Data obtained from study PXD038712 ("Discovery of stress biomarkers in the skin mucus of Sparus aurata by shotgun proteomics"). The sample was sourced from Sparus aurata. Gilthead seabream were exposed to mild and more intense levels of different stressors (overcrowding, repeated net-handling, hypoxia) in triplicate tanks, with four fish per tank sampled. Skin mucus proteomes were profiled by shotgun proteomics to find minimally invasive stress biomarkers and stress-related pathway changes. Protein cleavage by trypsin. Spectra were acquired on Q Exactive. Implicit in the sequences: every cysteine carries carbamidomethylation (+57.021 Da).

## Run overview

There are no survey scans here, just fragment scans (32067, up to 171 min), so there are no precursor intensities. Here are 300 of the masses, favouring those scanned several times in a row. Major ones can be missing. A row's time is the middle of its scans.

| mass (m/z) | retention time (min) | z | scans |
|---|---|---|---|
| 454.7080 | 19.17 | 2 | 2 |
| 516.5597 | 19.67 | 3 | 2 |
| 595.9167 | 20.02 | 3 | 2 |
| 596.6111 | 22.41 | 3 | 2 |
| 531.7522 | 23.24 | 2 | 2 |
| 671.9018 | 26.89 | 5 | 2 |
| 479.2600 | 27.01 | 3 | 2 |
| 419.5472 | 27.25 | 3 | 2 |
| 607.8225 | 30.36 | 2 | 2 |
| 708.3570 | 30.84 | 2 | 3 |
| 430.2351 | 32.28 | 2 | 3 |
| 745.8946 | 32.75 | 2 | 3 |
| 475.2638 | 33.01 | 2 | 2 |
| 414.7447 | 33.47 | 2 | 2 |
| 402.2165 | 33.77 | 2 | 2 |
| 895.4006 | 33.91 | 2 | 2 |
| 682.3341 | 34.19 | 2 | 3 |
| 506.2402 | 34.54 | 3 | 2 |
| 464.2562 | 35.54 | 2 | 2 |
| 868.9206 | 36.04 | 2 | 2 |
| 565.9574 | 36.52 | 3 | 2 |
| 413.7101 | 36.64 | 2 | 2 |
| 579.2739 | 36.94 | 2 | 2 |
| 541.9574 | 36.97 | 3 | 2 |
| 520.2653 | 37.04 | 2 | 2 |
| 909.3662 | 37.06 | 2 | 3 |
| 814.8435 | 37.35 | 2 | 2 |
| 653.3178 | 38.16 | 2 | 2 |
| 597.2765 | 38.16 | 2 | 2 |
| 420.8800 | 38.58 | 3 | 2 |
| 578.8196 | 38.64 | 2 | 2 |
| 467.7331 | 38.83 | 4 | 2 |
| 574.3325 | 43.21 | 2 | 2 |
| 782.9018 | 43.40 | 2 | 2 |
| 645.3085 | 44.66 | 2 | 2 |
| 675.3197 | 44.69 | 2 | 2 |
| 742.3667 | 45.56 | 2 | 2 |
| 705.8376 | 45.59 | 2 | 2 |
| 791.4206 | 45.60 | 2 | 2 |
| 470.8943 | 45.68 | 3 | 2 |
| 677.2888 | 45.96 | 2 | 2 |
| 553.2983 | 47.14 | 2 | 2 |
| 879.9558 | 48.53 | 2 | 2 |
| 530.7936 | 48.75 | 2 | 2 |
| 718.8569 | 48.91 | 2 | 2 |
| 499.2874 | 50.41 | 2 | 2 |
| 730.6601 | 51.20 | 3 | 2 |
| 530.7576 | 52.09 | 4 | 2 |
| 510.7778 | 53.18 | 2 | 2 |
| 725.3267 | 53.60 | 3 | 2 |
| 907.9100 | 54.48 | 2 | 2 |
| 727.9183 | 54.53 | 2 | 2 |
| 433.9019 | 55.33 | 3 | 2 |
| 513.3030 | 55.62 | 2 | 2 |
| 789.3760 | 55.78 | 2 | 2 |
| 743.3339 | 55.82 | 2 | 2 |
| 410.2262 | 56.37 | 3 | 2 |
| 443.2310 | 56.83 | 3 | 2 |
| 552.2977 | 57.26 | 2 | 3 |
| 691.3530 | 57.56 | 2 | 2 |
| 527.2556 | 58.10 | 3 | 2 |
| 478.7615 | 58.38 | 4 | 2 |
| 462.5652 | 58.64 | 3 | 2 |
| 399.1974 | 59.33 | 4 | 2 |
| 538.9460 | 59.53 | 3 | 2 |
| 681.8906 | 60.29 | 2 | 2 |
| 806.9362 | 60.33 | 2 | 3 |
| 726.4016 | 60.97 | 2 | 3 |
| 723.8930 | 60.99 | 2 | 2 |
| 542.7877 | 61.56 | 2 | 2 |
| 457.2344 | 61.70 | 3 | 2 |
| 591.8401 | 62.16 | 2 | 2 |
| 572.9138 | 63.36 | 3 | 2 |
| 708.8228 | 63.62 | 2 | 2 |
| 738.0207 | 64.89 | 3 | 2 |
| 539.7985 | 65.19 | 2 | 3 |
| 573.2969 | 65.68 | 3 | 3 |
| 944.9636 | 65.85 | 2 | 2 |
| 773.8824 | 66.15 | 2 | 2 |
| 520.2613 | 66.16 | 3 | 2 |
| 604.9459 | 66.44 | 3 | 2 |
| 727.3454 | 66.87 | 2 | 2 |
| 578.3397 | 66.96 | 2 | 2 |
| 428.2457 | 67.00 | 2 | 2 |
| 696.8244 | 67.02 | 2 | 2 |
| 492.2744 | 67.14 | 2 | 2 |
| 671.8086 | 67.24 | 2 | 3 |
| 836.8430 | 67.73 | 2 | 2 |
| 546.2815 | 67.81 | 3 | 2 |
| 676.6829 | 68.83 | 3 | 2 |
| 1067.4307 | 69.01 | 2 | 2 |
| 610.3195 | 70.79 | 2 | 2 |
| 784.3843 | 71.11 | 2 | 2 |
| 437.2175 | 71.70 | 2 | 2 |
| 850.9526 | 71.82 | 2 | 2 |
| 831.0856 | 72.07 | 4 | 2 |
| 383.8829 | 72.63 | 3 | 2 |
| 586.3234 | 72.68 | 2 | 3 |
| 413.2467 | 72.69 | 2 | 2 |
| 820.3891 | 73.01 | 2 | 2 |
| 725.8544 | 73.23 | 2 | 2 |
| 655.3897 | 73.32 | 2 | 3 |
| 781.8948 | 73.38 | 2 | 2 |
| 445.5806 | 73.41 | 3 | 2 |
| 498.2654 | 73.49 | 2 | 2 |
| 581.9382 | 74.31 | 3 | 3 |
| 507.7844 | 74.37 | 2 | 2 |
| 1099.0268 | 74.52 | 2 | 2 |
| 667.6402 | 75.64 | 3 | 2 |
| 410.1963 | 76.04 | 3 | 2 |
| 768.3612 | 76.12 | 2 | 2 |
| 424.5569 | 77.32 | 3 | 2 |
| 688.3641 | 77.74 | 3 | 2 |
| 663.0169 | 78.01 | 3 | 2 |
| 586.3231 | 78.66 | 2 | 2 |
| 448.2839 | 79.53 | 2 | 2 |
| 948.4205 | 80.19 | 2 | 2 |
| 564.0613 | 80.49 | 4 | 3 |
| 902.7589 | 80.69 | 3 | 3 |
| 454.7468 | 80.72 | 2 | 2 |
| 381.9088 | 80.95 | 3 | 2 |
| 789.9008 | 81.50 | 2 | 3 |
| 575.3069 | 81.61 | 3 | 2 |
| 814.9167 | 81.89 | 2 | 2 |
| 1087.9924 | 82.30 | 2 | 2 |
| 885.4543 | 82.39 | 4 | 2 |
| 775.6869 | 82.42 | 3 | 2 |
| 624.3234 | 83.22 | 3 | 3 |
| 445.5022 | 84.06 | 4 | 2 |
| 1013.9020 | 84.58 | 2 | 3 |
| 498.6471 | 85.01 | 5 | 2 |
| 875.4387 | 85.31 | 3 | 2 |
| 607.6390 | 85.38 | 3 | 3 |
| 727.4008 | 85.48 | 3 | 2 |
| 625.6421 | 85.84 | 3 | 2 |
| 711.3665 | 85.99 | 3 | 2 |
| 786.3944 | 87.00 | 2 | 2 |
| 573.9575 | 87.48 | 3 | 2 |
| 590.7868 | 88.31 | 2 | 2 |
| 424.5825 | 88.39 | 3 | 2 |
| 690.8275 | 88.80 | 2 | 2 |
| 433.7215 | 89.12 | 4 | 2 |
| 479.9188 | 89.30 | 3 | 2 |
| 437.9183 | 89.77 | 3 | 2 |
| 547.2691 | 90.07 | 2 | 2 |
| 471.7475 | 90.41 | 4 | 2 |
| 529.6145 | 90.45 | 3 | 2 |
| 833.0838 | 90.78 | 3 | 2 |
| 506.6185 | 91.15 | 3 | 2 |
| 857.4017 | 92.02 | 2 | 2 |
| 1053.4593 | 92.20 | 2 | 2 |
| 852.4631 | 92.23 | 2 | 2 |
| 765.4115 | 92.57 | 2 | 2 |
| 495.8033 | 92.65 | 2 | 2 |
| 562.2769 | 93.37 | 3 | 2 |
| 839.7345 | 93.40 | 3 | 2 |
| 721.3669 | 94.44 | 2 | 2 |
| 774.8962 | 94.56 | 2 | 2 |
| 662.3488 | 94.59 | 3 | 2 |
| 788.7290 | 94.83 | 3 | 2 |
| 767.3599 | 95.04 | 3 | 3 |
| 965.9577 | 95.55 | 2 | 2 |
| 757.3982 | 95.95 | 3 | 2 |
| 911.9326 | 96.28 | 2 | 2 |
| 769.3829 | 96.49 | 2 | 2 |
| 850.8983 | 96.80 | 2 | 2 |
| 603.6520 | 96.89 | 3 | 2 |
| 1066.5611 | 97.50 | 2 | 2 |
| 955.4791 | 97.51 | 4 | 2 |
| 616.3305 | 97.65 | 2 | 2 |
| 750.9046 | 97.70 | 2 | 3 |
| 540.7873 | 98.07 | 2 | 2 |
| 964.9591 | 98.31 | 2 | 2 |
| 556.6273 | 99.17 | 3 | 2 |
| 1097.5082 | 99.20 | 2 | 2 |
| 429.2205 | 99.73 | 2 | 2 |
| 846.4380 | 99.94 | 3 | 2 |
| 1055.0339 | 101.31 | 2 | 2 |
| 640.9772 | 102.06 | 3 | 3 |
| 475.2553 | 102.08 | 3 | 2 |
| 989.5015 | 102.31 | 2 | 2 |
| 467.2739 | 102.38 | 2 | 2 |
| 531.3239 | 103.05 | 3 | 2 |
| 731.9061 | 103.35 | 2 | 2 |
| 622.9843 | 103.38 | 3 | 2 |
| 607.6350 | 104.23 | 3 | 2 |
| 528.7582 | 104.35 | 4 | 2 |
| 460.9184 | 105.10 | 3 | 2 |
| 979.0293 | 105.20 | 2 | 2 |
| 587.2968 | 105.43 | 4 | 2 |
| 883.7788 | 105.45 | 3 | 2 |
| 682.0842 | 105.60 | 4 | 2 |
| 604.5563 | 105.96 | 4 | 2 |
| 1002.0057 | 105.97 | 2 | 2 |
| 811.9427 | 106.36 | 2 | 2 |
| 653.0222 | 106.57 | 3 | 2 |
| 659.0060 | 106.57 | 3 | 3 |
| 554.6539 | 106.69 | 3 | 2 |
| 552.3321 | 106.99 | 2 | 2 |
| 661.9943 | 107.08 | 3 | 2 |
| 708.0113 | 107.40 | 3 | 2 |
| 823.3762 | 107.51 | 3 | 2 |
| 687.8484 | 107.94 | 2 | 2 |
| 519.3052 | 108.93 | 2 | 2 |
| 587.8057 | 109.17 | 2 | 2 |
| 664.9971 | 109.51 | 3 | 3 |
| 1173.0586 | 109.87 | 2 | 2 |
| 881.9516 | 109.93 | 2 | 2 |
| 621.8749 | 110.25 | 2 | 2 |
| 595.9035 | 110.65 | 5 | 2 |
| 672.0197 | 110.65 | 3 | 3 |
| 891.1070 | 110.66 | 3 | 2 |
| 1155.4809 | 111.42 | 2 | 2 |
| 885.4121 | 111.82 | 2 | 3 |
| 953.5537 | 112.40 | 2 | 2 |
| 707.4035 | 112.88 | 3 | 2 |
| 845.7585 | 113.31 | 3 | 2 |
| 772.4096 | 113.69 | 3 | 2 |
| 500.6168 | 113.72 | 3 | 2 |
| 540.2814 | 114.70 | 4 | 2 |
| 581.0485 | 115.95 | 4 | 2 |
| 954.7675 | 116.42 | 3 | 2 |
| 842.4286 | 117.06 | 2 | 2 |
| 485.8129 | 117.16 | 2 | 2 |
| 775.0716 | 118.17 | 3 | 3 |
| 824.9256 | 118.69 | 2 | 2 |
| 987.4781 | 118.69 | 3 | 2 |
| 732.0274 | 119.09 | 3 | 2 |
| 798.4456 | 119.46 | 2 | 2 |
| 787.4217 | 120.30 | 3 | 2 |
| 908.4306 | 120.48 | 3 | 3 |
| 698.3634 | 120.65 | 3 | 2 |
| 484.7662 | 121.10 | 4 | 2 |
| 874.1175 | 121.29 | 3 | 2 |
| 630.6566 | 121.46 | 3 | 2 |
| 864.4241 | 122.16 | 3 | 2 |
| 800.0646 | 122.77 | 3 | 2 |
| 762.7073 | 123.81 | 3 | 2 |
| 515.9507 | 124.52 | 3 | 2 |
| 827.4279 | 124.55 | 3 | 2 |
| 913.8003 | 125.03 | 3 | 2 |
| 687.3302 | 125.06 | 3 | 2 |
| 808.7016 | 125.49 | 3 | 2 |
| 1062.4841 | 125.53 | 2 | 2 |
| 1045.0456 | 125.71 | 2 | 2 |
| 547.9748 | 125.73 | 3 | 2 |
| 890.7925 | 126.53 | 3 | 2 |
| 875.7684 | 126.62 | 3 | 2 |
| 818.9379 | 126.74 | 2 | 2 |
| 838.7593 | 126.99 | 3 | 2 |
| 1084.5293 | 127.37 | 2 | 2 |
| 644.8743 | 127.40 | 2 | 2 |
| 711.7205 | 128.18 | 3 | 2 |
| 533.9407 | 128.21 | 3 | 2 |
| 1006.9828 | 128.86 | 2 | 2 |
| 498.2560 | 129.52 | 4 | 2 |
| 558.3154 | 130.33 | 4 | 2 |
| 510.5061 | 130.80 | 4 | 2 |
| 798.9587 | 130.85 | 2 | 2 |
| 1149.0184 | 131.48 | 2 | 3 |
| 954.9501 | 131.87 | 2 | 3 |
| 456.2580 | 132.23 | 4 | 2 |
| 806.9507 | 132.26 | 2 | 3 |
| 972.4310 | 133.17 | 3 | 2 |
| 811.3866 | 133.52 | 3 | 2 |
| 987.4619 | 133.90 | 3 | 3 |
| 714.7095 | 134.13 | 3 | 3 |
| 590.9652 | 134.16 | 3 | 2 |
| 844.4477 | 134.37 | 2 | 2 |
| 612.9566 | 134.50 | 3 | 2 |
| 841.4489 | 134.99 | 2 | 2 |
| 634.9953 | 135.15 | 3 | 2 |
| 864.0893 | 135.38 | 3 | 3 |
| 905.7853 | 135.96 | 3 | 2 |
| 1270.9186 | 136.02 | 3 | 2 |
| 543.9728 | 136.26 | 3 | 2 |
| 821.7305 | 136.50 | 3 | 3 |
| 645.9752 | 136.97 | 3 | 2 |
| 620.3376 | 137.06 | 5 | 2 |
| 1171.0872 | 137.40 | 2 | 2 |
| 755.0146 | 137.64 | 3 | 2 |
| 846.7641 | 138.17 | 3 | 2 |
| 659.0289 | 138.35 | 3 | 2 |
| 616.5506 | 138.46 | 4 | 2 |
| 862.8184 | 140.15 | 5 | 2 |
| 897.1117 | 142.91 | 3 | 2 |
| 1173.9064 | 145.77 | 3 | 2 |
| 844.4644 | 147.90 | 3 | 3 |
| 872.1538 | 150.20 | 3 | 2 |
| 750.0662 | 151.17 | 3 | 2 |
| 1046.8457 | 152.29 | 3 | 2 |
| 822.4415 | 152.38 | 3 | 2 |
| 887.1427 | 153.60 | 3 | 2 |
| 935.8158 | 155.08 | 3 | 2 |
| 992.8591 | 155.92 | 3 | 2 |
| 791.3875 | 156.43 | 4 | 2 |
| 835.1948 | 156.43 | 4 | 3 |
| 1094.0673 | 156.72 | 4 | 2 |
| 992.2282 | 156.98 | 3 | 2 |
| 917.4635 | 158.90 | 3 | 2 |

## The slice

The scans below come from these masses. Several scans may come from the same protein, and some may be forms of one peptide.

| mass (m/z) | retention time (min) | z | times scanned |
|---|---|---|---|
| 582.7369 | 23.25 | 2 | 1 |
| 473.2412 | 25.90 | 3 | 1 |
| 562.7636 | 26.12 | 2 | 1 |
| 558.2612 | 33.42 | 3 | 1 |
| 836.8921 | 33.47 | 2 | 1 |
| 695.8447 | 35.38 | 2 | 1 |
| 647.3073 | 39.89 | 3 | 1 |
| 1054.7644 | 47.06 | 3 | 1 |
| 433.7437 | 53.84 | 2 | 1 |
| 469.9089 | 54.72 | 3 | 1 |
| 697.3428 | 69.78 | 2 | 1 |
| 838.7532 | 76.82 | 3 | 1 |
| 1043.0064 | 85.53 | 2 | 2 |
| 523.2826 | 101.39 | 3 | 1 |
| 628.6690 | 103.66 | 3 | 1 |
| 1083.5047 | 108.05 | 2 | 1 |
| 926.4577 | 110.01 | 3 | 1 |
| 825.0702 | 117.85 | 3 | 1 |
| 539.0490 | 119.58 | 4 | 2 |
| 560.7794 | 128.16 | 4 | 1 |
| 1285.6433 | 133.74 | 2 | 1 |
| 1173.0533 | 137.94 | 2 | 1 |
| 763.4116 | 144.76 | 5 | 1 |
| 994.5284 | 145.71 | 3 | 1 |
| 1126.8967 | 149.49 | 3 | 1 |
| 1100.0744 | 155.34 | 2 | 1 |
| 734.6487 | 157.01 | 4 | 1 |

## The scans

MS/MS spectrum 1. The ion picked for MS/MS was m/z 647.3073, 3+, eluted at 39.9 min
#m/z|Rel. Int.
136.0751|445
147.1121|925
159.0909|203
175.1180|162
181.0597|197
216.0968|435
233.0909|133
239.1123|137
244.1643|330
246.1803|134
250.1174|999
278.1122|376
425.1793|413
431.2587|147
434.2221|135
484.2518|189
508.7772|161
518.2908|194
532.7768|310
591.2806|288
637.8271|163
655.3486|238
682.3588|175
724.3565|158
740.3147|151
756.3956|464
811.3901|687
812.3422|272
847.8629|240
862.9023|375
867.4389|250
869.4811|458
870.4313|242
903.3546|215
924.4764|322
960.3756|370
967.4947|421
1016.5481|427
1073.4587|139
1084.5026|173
Best candidate: SQWDRDDGLGQNHNAVK
Confidence in the match: 99%
Other possibilities: n/a
Source protein: Calpain-1 catalytic subunit (CAPN1, A0A671V5F1)
Peak assignments: 147.1121: y1 | 246.1803: y2 | 431.2587: y4 | 682.3588: y6 | 867.4389: y8 | 434.2221: y8 2+ | 862.9023: y15 2+ | 216.0968: b2 | 903.3546: b7 | 960.3756: b8 | 1073.4587: b9 | 812.3422: b14 2+ | 847.8629: b15 2+ | 159.0909: immonium W
Likely co-fragmented peptide: NYFLTHAQTAK, 2+, precursor 647.33. Ions: 278.1122: b2 | 425.1793: b3 | 518.2908: y5 | 655.3486: y6 | 756.3956: y7 | 869.4811: y8 | 1016.5481: y9

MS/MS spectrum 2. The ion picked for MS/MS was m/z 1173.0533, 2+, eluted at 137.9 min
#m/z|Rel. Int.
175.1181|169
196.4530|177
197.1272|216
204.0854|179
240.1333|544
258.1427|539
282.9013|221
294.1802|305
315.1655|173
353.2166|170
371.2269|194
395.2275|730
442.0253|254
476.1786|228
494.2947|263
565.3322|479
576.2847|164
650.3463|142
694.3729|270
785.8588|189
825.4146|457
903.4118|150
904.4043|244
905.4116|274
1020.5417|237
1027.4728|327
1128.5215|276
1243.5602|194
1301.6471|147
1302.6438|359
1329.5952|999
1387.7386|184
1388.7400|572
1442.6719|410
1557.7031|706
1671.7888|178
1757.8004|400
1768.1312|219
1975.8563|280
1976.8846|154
Best candidate: GSLLGCSIDISNTSDMEAVTFK
Confidence in the match: 99%
Other possibilities: n/a
Source protein: Calpain-1 catalytic subunit (CAPN1, A0A671V5F1)
Peak assignments: 294.1802: y2 | 395.2275: y3 | 494.2947: y4 | 565.3322: y5 | 694.3729: y6 | 825.4146: y7 | 1027.4728: y9 | 1128.5215: y10 | 1329.5952: y12 | 1442.6719: y13 | 1557.7031: y14 | 258.1427: b3 | 371.2269: b4 | 903.4118: b9 | 240.1333: b3-H2O | 353.2166: b4-H2O | 315.1655: internal ISN | 476.1786: internal CSID

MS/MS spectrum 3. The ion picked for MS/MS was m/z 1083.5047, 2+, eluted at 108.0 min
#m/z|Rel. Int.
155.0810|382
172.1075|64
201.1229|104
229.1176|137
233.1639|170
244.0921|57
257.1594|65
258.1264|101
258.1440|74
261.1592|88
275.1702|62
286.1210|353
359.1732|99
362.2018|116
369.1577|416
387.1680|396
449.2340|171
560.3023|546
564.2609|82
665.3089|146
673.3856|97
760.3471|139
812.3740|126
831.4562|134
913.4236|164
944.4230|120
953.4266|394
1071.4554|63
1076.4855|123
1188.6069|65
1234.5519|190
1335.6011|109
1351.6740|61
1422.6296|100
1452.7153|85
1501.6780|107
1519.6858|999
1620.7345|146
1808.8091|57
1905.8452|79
Best candidate: IFPGMTPSTGTYTFTDSSQK
Confidence in the match: 99%
Other possibilities: n/a
Source protein: Ubiquitin-conjugating enzyme E2 variant 3-like (uevld, A0A671XVE8)
Peak assignments: 275.1702: y2 | 362.2018: y3 | 449.2340: y4 | 564.2609: y5 | 665.3089: y6 | 812.3740: y7 | 913.4236: y8 | 1076.4855: y9 | 1234.5519: y11 | 1335.6011: y12 | 1422.6296: y13 | 1519.6858: y14 | 760.3471: y14 2+ | 1620.7345: y15 | 1808.8091: y17 | 1905.8452: y18 | 953.4266: y18 2+ | 261.1592: b2 | 257.1594: y2-H2O | 258.1440: y2-NH3 | 944.4230: y18-H2O 2+ | 233.1639: a2 | 155.0810: internal PG | 286.1210: internal PGM | 387.1680: internal PGMT

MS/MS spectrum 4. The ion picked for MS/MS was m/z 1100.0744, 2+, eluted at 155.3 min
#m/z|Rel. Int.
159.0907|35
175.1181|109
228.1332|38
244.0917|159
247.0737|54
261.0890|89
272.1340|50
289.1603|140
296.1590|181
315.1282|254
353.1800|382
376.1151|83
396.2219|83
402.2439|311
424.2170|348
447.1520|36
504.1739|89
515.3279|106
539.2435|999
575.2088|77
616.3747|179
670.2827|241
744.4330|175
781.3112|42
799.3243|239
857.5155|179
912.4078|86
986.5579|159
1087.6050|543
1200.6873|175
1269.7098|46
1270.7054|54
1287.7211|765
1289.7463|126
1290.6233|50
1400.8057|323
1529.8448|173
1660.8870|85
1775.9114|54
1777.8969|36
Best candidate: [Gln->pyro-Glu]-QLAGADMEISITELQTILNR
Confidence in the match: 99%
Other possibilities: n/a
Source protein: Calpain-1 catalytic subunit (CAPN1, A0A671V5F1)
Peak assignments: 175.1181: y1 | 289.1603: y2 | 402.2439: y3 | 515.3279: y4 | 616.3747: y5 | 744.4330: y6 | 857.5155: y7 | 986.5579: y8 | 1087.6050: y9 | 1200.6873: y10 | 1287.7211: y11 | 1400.8057: y12 | 1529.8448: y13 | 1660.8870: y14 | 1775.9114: y15 | 296.1590: b3 | 353.1800: b4 | 424.2170: b5 | 539.2435: b6 | 670.2827: b7 | 799.3243: b8 | 912.4078: b9 | 272.1340: y2-NH3 | 1269.7098: y11-H2O | 781.3112: b8-H2O | 396.2219: a5 | 228.1332: internal LN | 244.0917: internal GAD | 247.0737: internal DM | 261.0890: internal ME | 315.1282: internal AGAD | 376.1151: internal DME | 447.1520: internal ADME | 1270.7054: y11-H2O 13C

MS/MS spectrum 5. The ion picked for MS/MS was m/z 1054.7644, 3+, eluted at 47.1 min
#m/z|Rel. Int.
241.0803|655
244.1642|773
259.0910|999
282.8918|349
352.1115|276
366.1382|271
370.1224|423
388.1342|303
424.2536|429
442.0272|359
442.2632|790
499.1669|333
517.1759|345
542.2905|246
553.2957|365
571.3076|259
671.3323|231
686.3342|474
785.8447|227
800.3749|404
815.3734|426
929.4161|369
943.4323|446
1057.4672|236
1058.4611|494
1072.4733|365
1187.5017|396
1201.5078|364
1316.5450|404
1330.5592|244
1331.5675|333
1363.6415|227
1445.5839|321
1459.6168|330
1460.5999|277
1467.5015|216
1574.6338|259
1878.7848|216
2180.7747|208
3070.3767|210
Best candidate: AAAAKEEEEEEEEEEEEEEQEDEPTPK
Confidence in the match: 99%
Other possibilities: n/a
Source protein: PDS5 cohesin associated factor B (PDS5B, A0A671XSJ4)
Peak assignments: 244.1642: y2 | 442.2632: y4 | 571.3076: y5 | 686.3342: y6 | 815.3734: y7 | 943.4323: y8 | 1072.4733: y9 | 1201.5078: y10 | 1330.5592: y11 | 542.2905: b6 | 671.3323: b7 | 800.3749: b8 | 929.4161: b9 | 1058.4611: b10 | 1187.5017: b11 | 1316.5450: b12 | 1445.5839: b13 | 1574.6338: b14 | 424.2536: y4-H2O | 553.2957: y5-H2O | 241.0803: internal EE-H2O | 259.0910: internal EE | 370.1224: internal EEE-H2O | 388.1342: internal EEE | 517.1759: internal EEEE | 1331.5675: y11 13C

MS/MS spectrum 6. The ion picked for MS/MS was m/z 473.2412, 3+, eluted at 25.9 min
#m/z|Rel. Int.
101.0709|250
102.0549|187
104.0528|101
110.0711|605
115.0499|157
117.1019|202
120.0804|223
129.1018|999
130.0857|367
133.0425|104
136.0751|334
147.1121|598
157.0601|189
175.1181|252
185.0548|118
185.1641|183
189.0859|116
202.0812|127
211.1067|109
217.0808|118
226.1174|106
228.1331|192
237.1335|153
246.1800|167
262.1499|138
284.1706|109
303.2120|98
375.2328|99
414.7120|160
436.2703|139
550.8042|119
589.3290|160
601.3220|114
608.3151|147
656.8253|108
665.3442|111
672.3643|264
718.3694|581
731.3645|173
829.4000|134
Best candidate: SNDNDERLQVVK with an M+1 precursor
Confidence in the match: 99%
Other possibilities: n/a
Source protein: PDS5 cohesin associated factor B (PDS5B, A0A671XSJ4)
Peak assignments: 147.1121: y1 | 246.1800: y2 | 436.2703: y7 2+ | 550.8042: y9 2+ | 608.3151: y10 2+ | 665.3442: y11 2+ | 202.0812: b2 | 129.1018: y1-H2O | 130.0857: y1-NH3 | 656.8253: y11-NH3 2+ | 185.0548: b2-NH3 | 101.0709: immonium Q | 102.0549: immonium E

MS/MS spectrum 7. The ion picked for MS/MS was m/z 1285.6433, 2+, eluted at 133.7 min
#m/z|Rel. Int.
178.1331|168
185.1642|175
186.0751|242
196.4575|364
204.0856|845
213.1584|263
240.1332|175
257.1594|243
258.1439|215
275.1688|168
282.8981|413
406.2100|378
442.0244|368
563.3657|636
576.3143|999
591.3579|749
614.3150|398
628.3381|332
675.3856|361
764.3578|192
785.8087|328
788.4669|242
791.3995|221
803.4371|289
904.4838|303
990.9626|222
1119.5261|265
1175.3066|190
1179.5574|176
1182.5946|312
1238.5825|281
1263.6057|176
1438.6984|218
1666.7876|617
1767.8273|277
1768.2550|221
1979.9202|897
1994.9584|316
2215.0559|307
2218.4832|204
Best candidate: LVLQHPDTPGQSDCSFLVGLMQK
Confidence in the match: 90%
Other possibilities: n/a
Source protein: Calpain-1 catalytic subunit (CAPN1, A0A671V5F1)
Peak assignments: 275.1688: y2 | 406.2100: y3 | 576.3143: y5 | 675.3856: y6 | 788.4669: y7 | 1182.5946: y10 | 1666.7876: y15 | 1767.8273: y16 | 1979.9202: y18 | 1179.5574: y21 2+ | 213.1584: b2 | 591.3579: b5 | 803.4371: b7 | 904.4838: b8 | 1994.9584: b18 | 257.1594: y2-H2O | 258.1439: y2-NH3 | 185.1642: a2 | 563.3657: a5

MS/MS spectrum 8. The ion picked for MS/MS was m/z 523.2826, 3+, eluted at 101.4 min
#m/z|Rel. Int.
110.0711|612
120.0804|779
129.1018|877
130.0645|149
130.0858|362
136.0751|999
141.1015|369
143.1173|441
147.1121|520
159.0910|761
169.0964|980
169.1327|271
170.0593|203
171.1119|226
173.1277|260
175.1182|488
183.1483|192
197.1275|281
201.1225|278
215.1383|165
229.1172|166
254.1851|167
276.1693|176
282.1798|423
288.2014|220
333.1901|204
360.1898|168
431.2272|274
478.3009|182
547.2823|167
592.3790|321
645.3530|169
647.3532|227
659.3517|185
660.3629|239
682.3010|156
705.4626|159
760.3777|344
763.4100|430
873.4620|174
Best candidate: QELEAEYLAVFKK
Confidence in the match: 90%
Other possibilities: n/a
Source protein: Sorting nexin (SNX5, A0A671YVH5)
Peak assignments: 147.1121: y1 | 592.3790: y5 | 705.4626: y6 | 129.1018: y1-H2O | 130.0858: y1-NH3 | 647.3532: y11-NH3 2+ | 682.3010: b6-H2O | 120.0804: immonium F | 136.0751: immonium Y

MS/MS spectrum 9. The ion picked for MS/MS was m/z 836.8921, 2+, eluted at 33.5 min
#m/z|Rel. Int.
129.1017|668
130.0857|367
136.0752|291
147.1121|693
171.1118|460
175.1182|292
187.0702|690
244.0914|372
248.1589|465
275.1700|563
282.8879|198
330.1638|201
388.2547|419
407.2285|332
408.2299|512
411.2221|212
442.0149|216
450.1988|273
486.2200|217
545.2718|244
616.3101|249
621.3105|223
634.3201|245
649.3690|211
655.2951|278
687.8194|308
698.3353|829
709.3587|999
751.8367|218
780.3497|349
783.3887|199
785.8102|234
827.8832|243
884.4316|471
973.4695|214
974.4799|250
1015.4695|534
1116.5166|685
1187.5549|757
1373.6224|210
Best candidate: LGEGEATMTKDEYTK
Confidence in the match: 99%
Other possibilities: n/a
Source protein: Sorting nexin (SNX5, A0A671YVH5)
Peak assignments: 147.1121: y1 | 248.1589: y2 | 411.2221: y3 | 655.2951: y5 | 783.3887: y6 | 884.4316: y7 | 1015.4695: y8 | 1116.5166: y9 | 1187.5549: y10 | 1373.6224: y12 | 751.8367: y13 2+ | 780.3497: y14 2+ | 171.1118: b2 | 486.2200: b5 | 129.1017: y1-H2O | 130.0857: y1-NH3 | 827.8832: p-H2O 2+ | 187.0702: internal GE | 244.0914: internal GEG | 136.0752: immonium Y

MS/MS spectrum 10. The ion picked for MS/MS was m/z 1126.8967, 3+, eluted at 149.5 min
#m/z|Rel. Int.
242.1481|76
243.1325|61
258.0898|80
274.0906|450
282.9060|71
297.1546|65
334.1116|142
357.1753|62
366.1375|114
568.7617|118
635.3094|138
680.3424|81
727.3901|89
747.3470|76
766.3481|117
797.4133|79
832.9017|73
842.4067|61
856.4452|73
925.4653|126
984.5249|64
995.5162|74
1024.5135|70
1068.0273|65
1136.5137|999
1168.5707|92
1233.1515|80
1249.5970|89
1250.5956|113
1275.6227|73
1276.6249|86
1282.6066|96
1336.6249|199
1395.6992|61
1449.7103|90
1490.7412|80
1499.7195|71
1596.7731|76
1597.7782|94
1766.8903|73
Best candidate: THSVSTLAQGWGGIGTEVFLSLPCIMGASGSTR with an M+1 precursor
Confidence in the match: 90%
Other possibilities: n/a
Source protein: Ubiquitin-conjugating enzyme E2 variant 3-like (uevld, A0A671XVE8)
Peak assignments: 635.3094: y7 | 766.3481: y8 | 1136.5137: y11 | 568.7617: y11 2+ | 1249.5970: y12 | 1336.6249: y13 | 1449.7103: y14 | 1596.7731: y15 | 797.4133: b8 | 925.4653: b9 | 1168.5707: b11 | 1282.6066: b13 | 1395.6992: b14 | 1068.0273: y21-H2O 2+ | 832.9017: b17-H2O 2+ | 1499.7195: b30-NH3 2+ | 258.0898: internal PC | 1250.5956: y12 13C | 1597.7782: y15 13C

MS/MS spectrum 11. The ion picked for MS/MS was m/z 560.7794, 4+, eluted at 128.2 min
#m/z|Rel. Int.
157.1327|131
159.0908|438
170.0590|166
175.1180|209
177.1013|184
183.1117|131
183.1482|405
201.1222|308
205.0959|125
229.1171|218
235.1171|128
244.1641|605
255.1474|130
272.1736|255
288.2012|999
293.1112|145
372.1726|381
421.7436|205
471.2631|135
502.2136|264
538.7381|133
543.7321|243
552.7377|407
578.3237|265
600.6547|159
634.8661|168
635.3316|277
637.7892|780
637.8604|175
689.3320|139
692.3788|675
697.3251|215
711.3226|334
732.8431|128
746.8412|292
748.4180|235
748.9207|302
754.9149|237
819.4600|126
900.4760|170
Best candidate: RREGEDMETIGFALYEVPK
Confidence in the match: 90%
Other possibilities: n/a
Source protein: Calpain-1 catalytic subunit (CAPN1, A0A671V5F1)
Peak assignments: 244.1641: y2 | 635.3316: y5 | 748.4180: y6 | 819.4600: y7 | 372.1726: b6 2+ | 502.2136: b8 2+ | 552.7377: b9 2+ | 637.7892: b11 2+ | 711.3226: b12 2+ | 746.8412: b13 2+ | 543.7321: b9-H2O 2+

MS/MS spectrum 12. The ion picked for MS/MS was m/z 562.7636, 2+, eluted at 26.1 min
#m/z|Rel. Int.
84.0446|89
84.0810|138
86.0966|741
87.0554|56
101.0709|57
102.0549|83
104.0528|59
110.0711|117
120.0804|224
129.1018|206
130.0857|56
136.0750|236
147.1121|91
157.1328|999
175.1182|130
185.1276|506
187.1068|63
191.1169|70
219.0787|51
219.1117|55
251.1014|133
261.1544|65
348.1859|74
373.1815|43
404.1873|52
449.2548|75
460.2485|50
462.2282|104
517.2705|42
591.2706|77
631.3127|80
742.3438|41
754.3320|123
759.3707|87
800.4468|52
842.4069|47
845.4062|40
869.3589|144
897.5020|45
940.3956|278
Best candidate: ALADYENSNK
Confidence in the match: 99%
Other possibilities: n/a
Source protein: Sorting nexin (SNX5, A0A671YVH5)
Peak assignments: 147.1121: y1 | 261.1544: y2 | 348.1859: y3 | 462.2282: y4 | 591.2706: y5 | 754.3320: y6 | 869.3589: y7 | 940.3956: y8 | 185.1276: b2 | 129.1018: y1-H2O | 130.0857: y1-NH3 | 157.1328: a2 | 84.0446: immonium E-H2O | 84.0810: immonium K-NH3 | 86.0966: immonium L/I | 87.0554: immonium N | 102.0549: immonium E | 136.0750: immonium Y

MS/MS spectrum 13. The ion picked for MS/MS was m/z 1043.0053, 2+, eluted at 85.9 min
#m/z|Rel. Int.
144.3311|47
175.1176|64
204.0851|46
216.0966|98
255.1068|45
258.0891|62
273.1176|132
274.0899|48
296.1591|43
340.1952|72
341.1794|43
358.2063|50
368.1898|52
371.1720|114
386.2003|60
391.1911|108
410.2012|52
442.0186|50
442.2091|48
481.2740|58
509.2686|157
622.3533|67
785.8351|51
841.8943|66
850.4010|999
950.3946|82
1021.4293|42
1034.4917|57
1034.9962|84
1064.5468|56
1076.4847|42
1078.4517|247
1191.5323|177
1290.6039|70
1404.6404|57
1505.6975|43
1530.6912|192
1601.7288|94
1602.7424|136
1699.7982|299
Best candidate: QSGLPPTNVIGAGCNLDSER
Confidence in the match: 99%
Other possibilities: n/a
Source protein: Ubiquitin-conjugating enzyme E2 variant 3-like (uevld, A0A671XVE8)
Peak assignments: 175.1176: y1 | 391.1911: y3 | 950.3946: y8 | 1021.4293: y9 | 1078.4517: y10 | 1191.5323: y11 | 1290.6039: y12 | 1404.6404: y13 | 1505.6975: y14 | 1602.7424: y15 | 1699.7982: y16 | 850.4010: y16 2+ | 216.0966: b2 | 273.1176: b3 | 386.2003: b4 | 841.8943: y16-NH3 2+ | 255.1068: b3-H2O | 368.1898: b4-H2O | 358.2063: a4 | 1034.4917: p-NH3 2+ | 296.1591: internal PPT | 410.2012: internal PPTN | 509.2686: internal PPTNV | 622.3533: internal PPTNVI | 1034.9962: p-NH3 2+ 13C

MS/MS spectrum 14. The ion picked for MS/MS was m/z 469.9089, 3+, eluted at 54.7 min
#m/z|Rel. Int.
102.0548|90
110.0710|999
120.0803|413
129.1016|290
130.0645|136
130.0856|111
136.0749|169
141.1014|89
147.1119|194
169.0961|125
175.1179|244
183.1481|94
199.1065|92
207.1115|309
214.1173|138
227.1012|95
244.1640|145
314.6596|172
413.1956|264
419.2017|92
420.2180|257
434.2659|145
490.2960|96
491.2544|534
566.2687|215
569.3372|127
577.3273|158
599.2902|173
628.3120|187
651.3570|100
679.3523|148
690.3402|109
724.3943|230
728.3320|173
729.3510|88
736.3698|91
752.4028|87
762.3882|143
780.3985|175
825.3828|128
Best candidate: RDFFLTHASSAR
Confidence in the match: 99%
Other possibilities: n/a
Source protein: Calpain-1 catalytic subunit (CAPN1, A0A671V5F1)
Peak assignments: 175.1179: y1 | 420.2180: y4 | 491.2544: y5 | 628.3120: y6 | 314.6596: y6 2+ | 419.2017: b3 | 566.2687: b4 | 679.3523: b5 | 780.3985: b6 | 762.3882: b6-H2O | 651.3570: a5 | 752.4028: a6 | 110.0710: immonium H | 120.0803: immonium F

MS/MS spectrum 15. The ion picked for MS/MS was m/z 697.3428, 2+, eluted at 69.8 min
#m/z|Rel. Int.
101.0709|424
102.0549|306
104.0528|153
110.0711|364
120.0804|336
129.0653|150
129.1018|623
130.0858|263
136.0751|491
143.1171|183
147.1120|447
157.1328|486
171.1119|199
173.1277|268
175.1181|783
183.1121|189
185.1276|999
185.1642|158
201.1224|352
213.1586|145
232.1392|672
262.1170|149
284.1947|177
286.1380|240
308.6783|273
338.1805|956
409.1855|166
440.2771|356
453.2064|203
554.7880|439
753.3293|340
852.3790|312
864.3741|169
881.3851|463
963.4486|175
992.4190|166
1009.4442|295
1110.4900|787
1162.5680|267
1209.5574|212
Best candidate: LAVTQQNWDYR
Confidence in the match: 90%
Other possibilities: n/a
Source protein: DDB1- and CUL4-associated factor 11 (DCAF11, A0A671VPV0)
Peak assignments: 175.1181: y1 | 338.1805: y2 | 453.2064: y3 | 753.3293: y5 | 881.3851: y6 | 1009.4442: y7 | 1110.4900: y8 | 1209.5574: y9 | 185.1276: b2 | 284.1947: b3 | 992.4190: y7-NH3 | 157.1328: a2 | 143.1171: internal AV-CO | 171.1119: internal AV | 173.1277: internal VT-CO | 183.1121: internal VT-H2O | 201.1224: internal VT | 101.0709: immonium Q | 136.0751: immonium Y

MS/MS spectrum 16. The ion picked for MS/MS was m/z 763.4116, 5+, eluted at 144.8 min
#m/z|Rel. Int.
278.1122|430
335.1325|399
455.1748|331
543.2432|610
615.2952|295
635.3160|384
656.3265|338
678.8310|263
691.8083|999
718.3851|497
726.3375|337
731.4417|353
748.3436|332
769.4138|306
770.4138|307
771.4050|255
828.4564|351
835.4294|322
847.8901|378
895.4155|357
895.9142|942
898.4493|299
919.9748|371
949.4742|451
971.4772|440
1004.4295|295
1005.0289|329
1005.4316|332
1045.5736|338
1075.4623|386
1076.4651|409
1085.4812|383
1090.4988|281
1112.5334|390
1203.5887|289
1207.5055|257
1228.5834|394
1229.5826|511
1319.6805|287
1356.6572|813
Best candidate: QIDDILSVASIKPTVLQVEGHPYLAQVELLAHCR
Confidence in the match: 60%
Other possibilities: other - 40%
Source protein: alcohol dehydrogenase (NADP(+)) (AKR1A1, A0A671UXD9), if the peptide is right
Peak assignments: 543.2432: y4 | 656.3265: y5 | 769.4138: y6 | 898.4493: y7 | 455.1748: b4-NH3 | 1045.5736: b20-NH3 2+ | 770.4138: y6 13C

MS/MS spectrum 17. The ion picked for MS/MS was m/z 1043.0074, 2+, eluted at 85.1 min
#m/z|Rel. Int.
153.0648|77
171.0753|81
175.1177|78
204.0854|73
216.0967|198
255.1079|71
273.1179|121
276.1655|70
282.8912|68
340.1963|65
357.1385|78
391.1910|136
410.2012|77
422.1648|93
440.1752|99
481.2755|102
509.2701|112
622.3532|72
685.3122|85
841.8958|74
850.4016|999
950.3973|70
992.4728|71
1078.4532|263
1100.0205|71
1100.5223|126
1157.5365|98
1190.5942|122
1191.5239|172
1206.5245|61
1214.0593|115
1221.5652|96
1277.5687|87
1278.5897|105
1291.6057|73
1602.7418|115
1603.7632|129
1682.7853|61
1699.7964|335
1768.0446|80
Same precursor as scan 13. Shared peaks include that scan's y1, y3, y8, y10, y11, y15, y16 and y16 2+.
Best candidate: QSGLPPTNVIGAGCNLDSER
Confidence in the match: 90%
Other possibilities: n/a
Source protein: Ubiquitin-conjugating enzyme E2 variant 3-like (uevld, A0A671XVE8)
Peak assignments: 175.1177: y1 | 391.1910: y3 | 950.3973: y8 | 1078.4532: y10 | 1191.5239: y11 | 1602.7418: y15 | 1699.7964: y16 | 850.4016: y16 2+ | 216.0967: b2 | 273.1179: b3 | 841.8958: y16-NH3 2+ | 255.1079: b3-H2O | 410.2012: internal PPTN | 509.2701: internal PPTNV | 622.3532: internal PPTNVI

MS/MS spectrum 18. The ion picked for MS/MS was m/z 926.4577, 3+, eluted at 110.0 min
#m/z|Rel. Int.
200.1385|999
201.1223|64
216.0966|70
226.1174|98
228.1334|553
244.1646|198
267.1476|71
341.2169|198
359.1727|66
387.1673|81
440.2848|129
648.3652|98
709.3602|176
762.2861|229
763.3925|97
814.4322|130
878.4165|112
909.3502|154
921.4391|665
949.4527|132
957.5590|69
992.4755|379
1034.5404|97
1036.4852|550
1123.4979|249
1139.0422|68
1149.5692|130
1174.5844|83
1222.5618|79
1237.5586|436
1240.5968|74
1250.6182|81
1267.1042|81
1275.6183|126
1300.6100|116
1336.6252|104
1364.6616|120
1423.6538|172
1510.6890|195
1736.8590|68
Best candidate: NIADDYIHVSATLNTISADDSTANKK
Confidence in the match: 90%
Other possibilities: n/a
Source protein: Sorting nexin (SNX5, A0A671YVH5)
Peak assignments: 648.3652: y6 | 763.3925: y7 | 878.4165: y8 | 949.4527: y9 | 1036.4852: y10 | 1149.5692: y11 | 1250.6182: y12 | 1364.6616: y13 | 1736.8590: y17 | 1275.6183: y24 2+ | 228.1334: b2 | 1300.6100: b12 | 1034.5404: y20-H2O 2+ | 1267.1042: y24-NH3 2+ | 200.1385: a2 | 201.1223: internal IS | 216.0966: internal NT

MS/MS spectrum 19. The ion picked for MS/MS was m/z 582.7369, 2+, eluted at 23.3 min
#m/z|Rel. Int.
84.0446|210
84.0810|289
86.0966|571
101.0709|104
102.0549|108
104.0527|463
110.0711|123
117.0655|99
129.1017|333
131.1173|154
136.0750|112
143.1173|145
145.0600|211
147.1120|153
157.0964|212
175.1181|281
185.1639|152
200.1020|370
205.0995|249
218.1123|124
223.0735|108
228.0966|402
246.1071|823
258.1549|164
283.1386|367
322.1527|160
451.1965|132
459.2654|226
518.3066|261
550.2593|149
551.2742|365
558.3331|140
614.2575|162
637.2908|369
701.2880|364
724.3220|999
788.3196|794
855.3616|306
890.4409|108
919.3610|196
Best candidate: SGTMSSYEM[Oxidation]R
Confidence in the match: 99%
Other possibilities: n/a
Source protein: Calpain-1 catalytic subunit (CAPN1, A0A671V5F1)
Peak assignments: 175.1181: y1 | 322.1527: y2 | 451.1965: y3 | 614.2575: y4 | 701.2880: y5 | 788.3196: y6 | 919.3610: y7 | 145.0600: b2 | 246.1071: b3 | 258.1549: y2-CH4SO | 550.2593: y4-CH4SO | 637.2908: y5-CH4SO | 724.3220: y6-CH4SO | 855.3616: y7-CH4SO | 228.0966: b3-H2O | 117.0655: a2 | 218.1123: a3 | 84.0446: immonium E-H2O | 102.0549: immonium E | 104.0527: immonium M | 136.0750: immonium Y

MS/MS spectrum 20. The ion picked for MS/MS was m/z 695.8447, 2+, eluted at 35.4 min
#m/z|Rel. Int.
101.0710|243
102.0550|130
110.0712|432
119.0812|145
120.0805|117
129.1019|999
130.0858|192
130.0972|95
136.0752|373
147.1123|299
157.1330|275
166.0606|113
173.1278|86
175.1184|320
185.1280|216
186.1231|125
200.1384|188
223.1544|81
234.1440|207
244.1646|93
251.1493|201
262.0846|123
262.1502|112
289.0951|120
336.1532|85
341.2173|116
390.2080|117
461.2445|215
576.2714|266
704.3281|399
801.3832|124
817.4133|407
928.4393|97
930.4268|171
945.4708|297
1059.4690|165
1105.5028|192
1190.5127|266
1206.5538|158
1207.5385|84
Best candidate: ALTCQLQDAQSR
Confidence in the match: 90%
Other possibilities: n/a
Source protein: MORC family CW-type zinc finger 3a (morc3a, A0A671W9Z5)
Peak assignments: 175.1184: y1 | 262.1502: y2 | 390.2080: y3 | 461.2445: y4 | 576.2714: y5 | 704.3281: y6 | 817.4133: y7 | 945.4708: y8 | 1105.5028: y9 | 1206.5538: y10 | 185.1280: b2 | 930.4268: b8 | 928.4393: y8-NH3 | 157.1330: a2 | 101.0710: immonium Q

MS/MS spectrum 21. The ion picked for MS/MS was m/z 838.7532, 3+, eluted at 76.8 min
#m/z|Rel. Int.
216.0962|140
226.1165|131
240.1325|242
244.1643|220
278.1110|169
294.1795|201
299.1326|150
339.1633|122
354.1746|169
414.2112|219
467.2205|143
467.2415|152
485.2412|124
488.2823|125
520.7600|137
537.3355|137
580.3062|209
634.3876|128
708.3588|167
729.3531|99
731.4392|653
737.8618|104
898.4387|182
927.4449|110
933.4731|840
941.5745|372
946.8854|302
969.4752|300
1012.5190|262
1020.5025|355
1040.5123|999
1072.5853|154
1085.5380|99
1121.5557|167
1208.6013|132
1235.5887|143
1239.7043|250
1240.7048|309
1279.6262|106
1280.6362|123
Best candidate: MDGERPVIAAPAANTSPQSNNVFK
Confidence in the match: 90%
Other possibilities: n/a
Source protein: Proteoglycan 4b (A0A671WNE2)
Peak assignments: 294.1795: y2 | 708.3588: y6 | 933.4731: y8 | 467.2415: y8 2+ | 1020.5025: y9 | 1121.5557: y10 | 1235.5887: y11 | 737.8618: y14 2+ | 898.4387: b8 | 969.4752: b9 | 485.2412: b9 2+ | 1040.5123: b10 | 520.7600: b10 2+ | 1208.6013: b12 | 1279.6262: b13 | 729.3531: y14-NH3 2+ | 1012.5190: a10 | 216.0962: internal NT | 226.1165: internal PQ | 240.1325: internal AAP | 354.1746: internal PAAN | 1280.6362: b13 13C
Likely co-fragmented peptide: ASYNPSNPLPPPPVPK, 2+, precursor 837.95. Ions: 244.1643: y2 | 537.3355: y5 | 634.3876: y6 | 731.4392: y7 | 941.5745: y9 | 1239.7043: y12

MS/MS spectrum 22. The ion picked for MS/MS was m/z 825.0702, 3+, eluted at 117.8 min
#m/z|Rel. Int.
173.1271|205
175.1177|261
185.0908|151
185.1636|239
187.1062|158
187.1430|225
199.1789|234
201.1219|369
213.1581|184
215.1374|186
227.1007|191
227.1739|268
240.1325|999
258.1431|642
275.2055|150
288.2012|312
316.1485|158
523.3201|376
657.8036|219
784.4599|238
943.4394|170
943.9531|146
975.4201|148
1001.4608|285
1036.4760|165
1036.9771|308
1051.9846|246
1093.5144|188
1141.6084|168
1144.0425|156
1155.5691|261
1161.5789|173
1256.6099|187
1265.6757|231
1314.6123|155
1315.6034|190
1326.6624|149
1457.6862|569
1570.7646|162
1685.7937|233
Relative to scan 2, the neutral mass is about 128.10 Da heavier. Recurring here: scan 2's b3. Moved by the same mass: that scan's y3 to 523.3201 (y4 here), y9 to 1155.5691 (y10 here), y10 to 1256.6099 (y11 here), y12 to 1457.6862 (y13 here), y13 to 1570.7646 (y14 here).
Best candidate: GSLLGCSIDISNTSDMEAVTFKK
Confidence in the match: 90%
Other possibilities: n/a
Source protein: Calpain-1 catalytic subunit (CAPN1, A0A671V5F1)
Peak assignments: 275.2055: y2 | 523.3201: y4 | 1155.5691: y10 | 1256.6099: y11 | 1457.6862: y13 | 1570.7646: y14 | 1685.7937: y15 | 1051.9846: y19 2+ | 258.1431: b3 | 240.1325: b3-H2O | 316.1485: internal SID

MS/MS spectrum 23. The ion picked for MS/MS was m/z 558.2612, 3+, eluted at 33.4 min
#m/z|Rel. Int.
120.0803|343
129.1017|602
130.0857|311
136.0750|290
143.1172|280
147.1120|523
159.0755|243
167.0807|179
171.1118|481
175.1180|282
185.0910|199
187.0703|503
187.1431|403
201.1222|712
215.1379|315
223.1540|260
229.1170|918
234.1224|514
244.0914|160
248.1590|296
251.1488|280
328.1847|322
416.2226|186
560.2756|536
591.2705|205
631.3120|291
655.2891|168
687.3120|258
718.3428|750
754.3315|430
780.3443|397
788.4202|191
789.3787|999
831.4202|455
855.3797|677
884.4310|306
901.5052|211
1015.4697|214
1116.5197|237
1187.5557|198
Same neutral mass as scan 9, in a different charge state and at about the same time. Shared peaks include that scan's y1, y2, y5, y7, y8, y9, y10 and y14 2+.
Best candidate: LGEGEATMTKDEYTK
Confidence in the match: 99%
Other possibilities: n/a
Source protein: Sorting nexin (SNX5, A0A671YVH5)
Peak assignments: 147.1120: y1 | 248.1590: y2 | 655.2891: y5 | 884.4310: y7 | 1015.4697: y8 | 1116.5197: y9 | 1187.5557: y10 | 687.3120: y12 2+ | 780.3443: y14 2+ | 171.1118: b2 | 129.1017: y1-H2O | 130.0857: y1-NH3 | 143.1172: a2 | 244.0914: internal GEG | 136.0750: immonium Y

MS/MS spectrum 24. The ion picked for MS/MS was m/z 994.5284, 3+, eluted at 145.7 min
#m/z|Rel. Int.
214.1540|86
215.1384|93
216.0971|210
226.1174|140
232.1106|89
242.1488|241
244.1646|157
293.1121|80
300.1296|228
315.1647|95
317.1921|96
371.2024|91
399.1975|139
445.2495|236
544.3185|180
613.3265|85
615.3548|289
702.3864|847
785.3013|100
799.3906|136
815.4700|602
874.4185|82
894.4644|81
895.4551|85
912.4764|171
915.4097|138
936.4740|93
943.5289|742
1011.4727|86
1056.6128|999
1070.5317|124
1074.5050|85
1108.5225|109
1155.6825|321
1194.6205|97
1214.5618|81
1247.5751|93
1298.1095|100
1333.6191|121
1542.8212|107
Best candidate: GQNVTLDAILQNATSDNAVIQLSAVQAAR
Confidence in the match: 99%
Other possibilities: n/a
Source protein: Importin subunit alpha (KPNA3, A0A671VGR3)
Peak assignments: 317.1921: y3 | 445.2495: y4 | 544.3185: y5 | 615.3548: y6 | 702.3864: y7 | 815.4700: y8 | 943.5289: y9 | 1056.6128: y10 | 1155.6825: y11 | 1542.8212: y15 | 300.1296: b3 | 399.1975: b4 | 613.3265: b6 | 799.3906: b8 | 912.4764: b9 | 894.4644: b9-H2O | 895.4551: b9-NH3 | 371.2024: a4 | 214.1540: internal LQ-CO | 215.1384: internal TL | 242.1488: internal LQ | 315.1647: internal NVT

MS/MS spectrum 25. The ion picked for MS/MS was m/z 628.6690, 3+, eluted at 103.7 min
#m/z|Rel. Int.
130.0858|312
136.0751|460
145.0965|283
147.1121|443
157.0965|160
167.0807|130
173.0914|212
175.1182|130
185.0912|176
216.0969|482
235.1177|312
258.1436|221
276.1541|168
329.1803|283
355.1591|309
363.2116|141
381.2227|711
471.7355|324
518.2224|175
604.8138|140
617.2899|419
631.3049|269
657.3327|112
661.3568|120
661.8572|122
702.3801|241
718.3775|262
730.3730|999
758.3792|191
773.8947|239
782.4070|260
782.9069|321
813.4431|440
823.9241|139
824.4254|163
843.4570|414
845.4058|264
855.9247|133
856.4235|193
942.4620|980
Best candidate: LPAGEYVIVPSTFEPHK
Confidence in the match: 99%
Other possibilities: n/a
Source protein: Calpain-1 catalytic subunit (CAPN1, A0A671V5F1)
Peak assignments: 147.1121: y1 | 381.2227: y3 | 657.3327: y5 | 758.3792: y6 | 845.4058: y7 | 942.4620: y8 | 471.7355: y8 2+ | 631.3049: b6 | 730.3730: b7 | 843.4570: b8 | 130.0858: y1-NH3 | 363.2116: y3-H2O | 702.3801: a7 | 157.0965: internal PS-CO | 167.0807: internal PS-H2O | 185.0912: internal PS | 235.1177: internal PH | 355.1591: internal PAGE | 518.2224: internal PAGEY | 617.2899: internal PAGEYV | 136.0751: immonium Y

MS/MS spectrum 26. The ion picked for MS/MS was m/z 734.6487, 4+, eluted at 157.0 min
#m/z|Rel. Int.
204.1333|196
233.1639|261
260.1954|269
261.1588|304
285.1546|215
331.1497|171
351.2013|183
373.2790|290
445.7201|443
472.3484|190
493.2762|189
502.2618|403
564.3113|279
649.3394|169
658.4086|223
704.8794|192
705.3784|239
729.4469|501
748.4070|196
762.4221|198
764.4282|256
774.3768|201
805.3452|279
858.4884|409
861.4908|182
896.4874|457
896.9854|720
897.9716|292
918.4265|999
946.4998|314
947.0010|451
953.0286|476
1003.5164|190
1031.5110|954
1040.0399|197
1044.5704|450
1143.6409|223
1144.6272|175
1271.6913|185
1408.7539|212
Best candidate: unassigned

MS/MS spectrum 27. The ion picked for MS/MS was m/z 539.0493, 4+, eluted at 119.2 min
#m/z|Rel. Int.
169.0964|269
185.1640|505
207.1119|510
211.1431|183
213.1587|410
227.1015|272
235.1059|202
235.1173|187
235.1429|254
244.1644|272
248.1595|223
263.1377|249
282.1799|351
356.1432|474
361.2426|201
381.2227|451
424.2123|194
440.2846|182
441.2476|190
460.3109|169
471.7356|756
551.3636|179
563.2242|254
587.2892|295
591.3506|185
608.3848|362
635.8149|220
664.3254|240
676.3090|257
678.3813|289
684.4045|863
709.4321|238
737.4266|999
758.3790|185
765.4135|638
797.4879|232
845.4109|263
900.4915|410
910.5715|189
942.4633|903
Compared with scan 25, the neutral mass is about 269.18 Da heavier. The peaks in common include that scan's y3, y6, y7, y8 and y8 2+. Moved by the same mass: scan 25's b6 to 900.4915 (b8 here).
Best candidate: LRLPAGEYVIVPSTFEPHK
Confidence in the match: 90%
Other possibilities: n/a
Source protein: Calpain-1 catalytic subunit (CAPN1, A0A671V5F1)
Peak assignments: 381.2227: y3 | 758.3790: y6 | 845.4109: y7 | 942.4633: y8 | 471.7356: y8 2+ | 551.3636: b5 | 608.3848: b6 | 737.4266: b7 | 900.4915: b8 | 709.4321: a7 | 282.1799: internal LPA

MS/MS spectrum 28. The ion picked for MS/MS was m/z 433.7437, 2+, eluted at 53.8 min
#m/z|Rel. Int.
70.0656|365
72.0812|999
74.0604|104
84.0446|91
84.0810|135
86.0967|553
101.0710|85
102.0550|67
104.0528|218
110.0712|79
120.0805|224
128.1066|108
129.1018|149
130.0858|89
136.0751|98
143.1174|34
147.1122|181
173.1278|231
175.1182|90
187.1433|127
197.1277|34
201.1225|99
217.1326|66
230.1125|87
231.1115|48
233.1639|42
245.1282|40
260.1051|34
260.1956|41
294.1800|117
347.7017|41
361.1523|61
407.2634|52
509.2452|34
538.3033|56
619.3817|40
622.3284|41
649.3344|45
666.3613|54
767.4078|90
Best candidate: VTQMLFK
Confidence in the match: 99%
Other possibilities: n/a
Source protein: EKC/KEOPS complex subunit TPRKB (tprkb, A0A671YSS6)
Peak assignments: 147.1122: y1 | 294.1800: y2 | 407.2634: y3 | 538.3033: y4 | 666.3613: y5 | 767.4078: y6 | 201.1225: b2 | 129.1018: y1-H2O | 130.0858: y1-NH3 | 649.3344: y5-NH3 | 173.1278: a2 | 230.1125: internal TQ | 260.1051: internal QM | 361.1523: internal TQM | 72.0812: immonium V | 74.0604: immonium T | 84.0446: immonium Q-NH3 | 84.0810: immonium K-NH3 | 86.0967: immonium L/I | 101.0710: immonium Q | 104.0528: immonium M | 120.0805: immonium F

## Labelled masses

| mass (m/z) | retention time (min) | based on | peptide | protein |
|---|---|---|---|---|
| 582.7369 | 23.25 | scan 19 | SGTMSSYEM[Oxidation]R | CAPN1 |
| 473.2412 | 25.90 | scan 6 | SNDNDERLQVVK with an M+1 precursor | PDS5B |
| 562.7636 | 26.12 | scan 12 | ALADYENSNK | SNX5 |
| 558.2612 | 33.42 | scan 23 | LGEGEATMTKDEYTK | SNX5 |
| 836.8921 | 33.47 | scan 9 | LGEGEATMTKDEYTK | SNX5 |
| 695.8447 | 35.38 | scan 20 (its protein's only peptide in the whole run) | ALTCQLQDAQSR | morc3a (rests on one peptide) |
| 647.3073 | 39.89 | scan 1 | SQWDRDDGLGQNHNAVK | CAPN1 |
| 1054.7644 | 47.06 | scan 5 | AAAAKEEEEEEEEEEEEEEQEDEPTPK | PDS5B |
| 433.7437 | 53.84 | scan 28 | VTQMLFK | tprkb |
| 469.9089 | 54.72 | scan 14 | RDFFLTHASSAR | CAPN1 |
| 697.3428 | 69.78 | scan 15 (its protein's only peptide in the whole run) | LAVTQQNWDYR | DCAF11 (rests on one peptide) |
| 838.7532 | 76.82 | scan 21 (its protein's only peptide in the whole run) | MDGERPVIAAPAANTSPQSNNVFK | Proteoglycan 4b (A0A671WNE2) (rests on one peptide) |
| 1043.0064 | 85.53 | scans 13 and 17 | QSGLPPTNVIGAGCNLDSER | uevld |
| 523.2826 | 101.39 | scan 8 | QELEAEYLAVFKK | SNX5 |
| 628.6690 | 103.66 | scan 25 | LPAGEYVIVPSTFEPHK | CAPN1 |
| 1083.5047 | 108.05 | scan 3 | IFPGMTPSTGTYTFTDSSQK | uevld |
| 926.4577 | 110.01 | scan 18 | NIADDYIHVSATLNTISADDSTANKK | SNX5 |
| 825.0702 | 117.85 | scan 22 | GSLLGCSIDISNTSDMEAVTFKK | CAPN1 |
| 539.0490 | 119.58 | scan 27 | LRLPAGEYVIVPSTFEPHK | CAPN1 |
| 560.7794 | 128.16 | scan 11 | RREGEDMETIGFALYEVPK | CAPN1 |
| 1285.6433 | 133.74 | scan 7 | LVLQHPDTPGQSDCSFLVGLMQK | CAPN1 |
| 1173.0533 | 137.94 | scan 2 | GSLLGCSIDISNTSDMEAVTFK | CAPN1 |
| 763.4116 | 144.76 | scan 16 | QIDDILSVASIKPTVLQVEGHPYLAQVELLAHCR (uncertain) | AKR1A1, if the peptide is right |
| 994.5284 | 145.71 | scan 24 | GQNVTLDAILQNATSDNAVIQLSAVQAAR | KPNA3 |
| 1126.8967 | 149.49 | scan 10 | THSVSTLAQGWGGIGTEVFLSLPCIMGASGSTR with an M+1 precursor | uevld |
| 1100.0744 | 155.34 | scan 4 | [Gln->pyro-Glu]-QLAGADMEISITELQTILNR | CAPN1 |
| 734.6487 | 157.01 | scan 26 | no label | - |

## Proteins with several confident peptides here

- Scans 1, 2, 4, 7, 11, 14, 19, 22, 25 and 27: 10 peptides of Calpain-1 catalytic subunit (CAPN1, A0A671V5F1). These scans cover residues 16-32, 241-263, 395-417, 423-441, 453-464, 478-496, 544-563 and 623-632 of its 705 residues.
- Scans 3, 10, 13 and 17: 3 peptides of Ubiquitin-conjugating enzyme E2 variant 3-like (uevld, A0A671XVE8). These scans cover residues 31-50, 301-320 and 408-440 of its 470 residues.
- Scans 5 and 6: 2 peptides of PDS5 cohesin associated factor B (PDS5B, A0A671XSJ4). These scans cover residues 283-294 and 1370-1396 of its 1406 residues.
- Scans 8, 9, 12, 18 and 23: 4 peptides of Sorting nexin (SNX5, A0A671YVH5). These scans cover residues 104-118, 121-133, 234-259 and 310-319 of its 399 residues.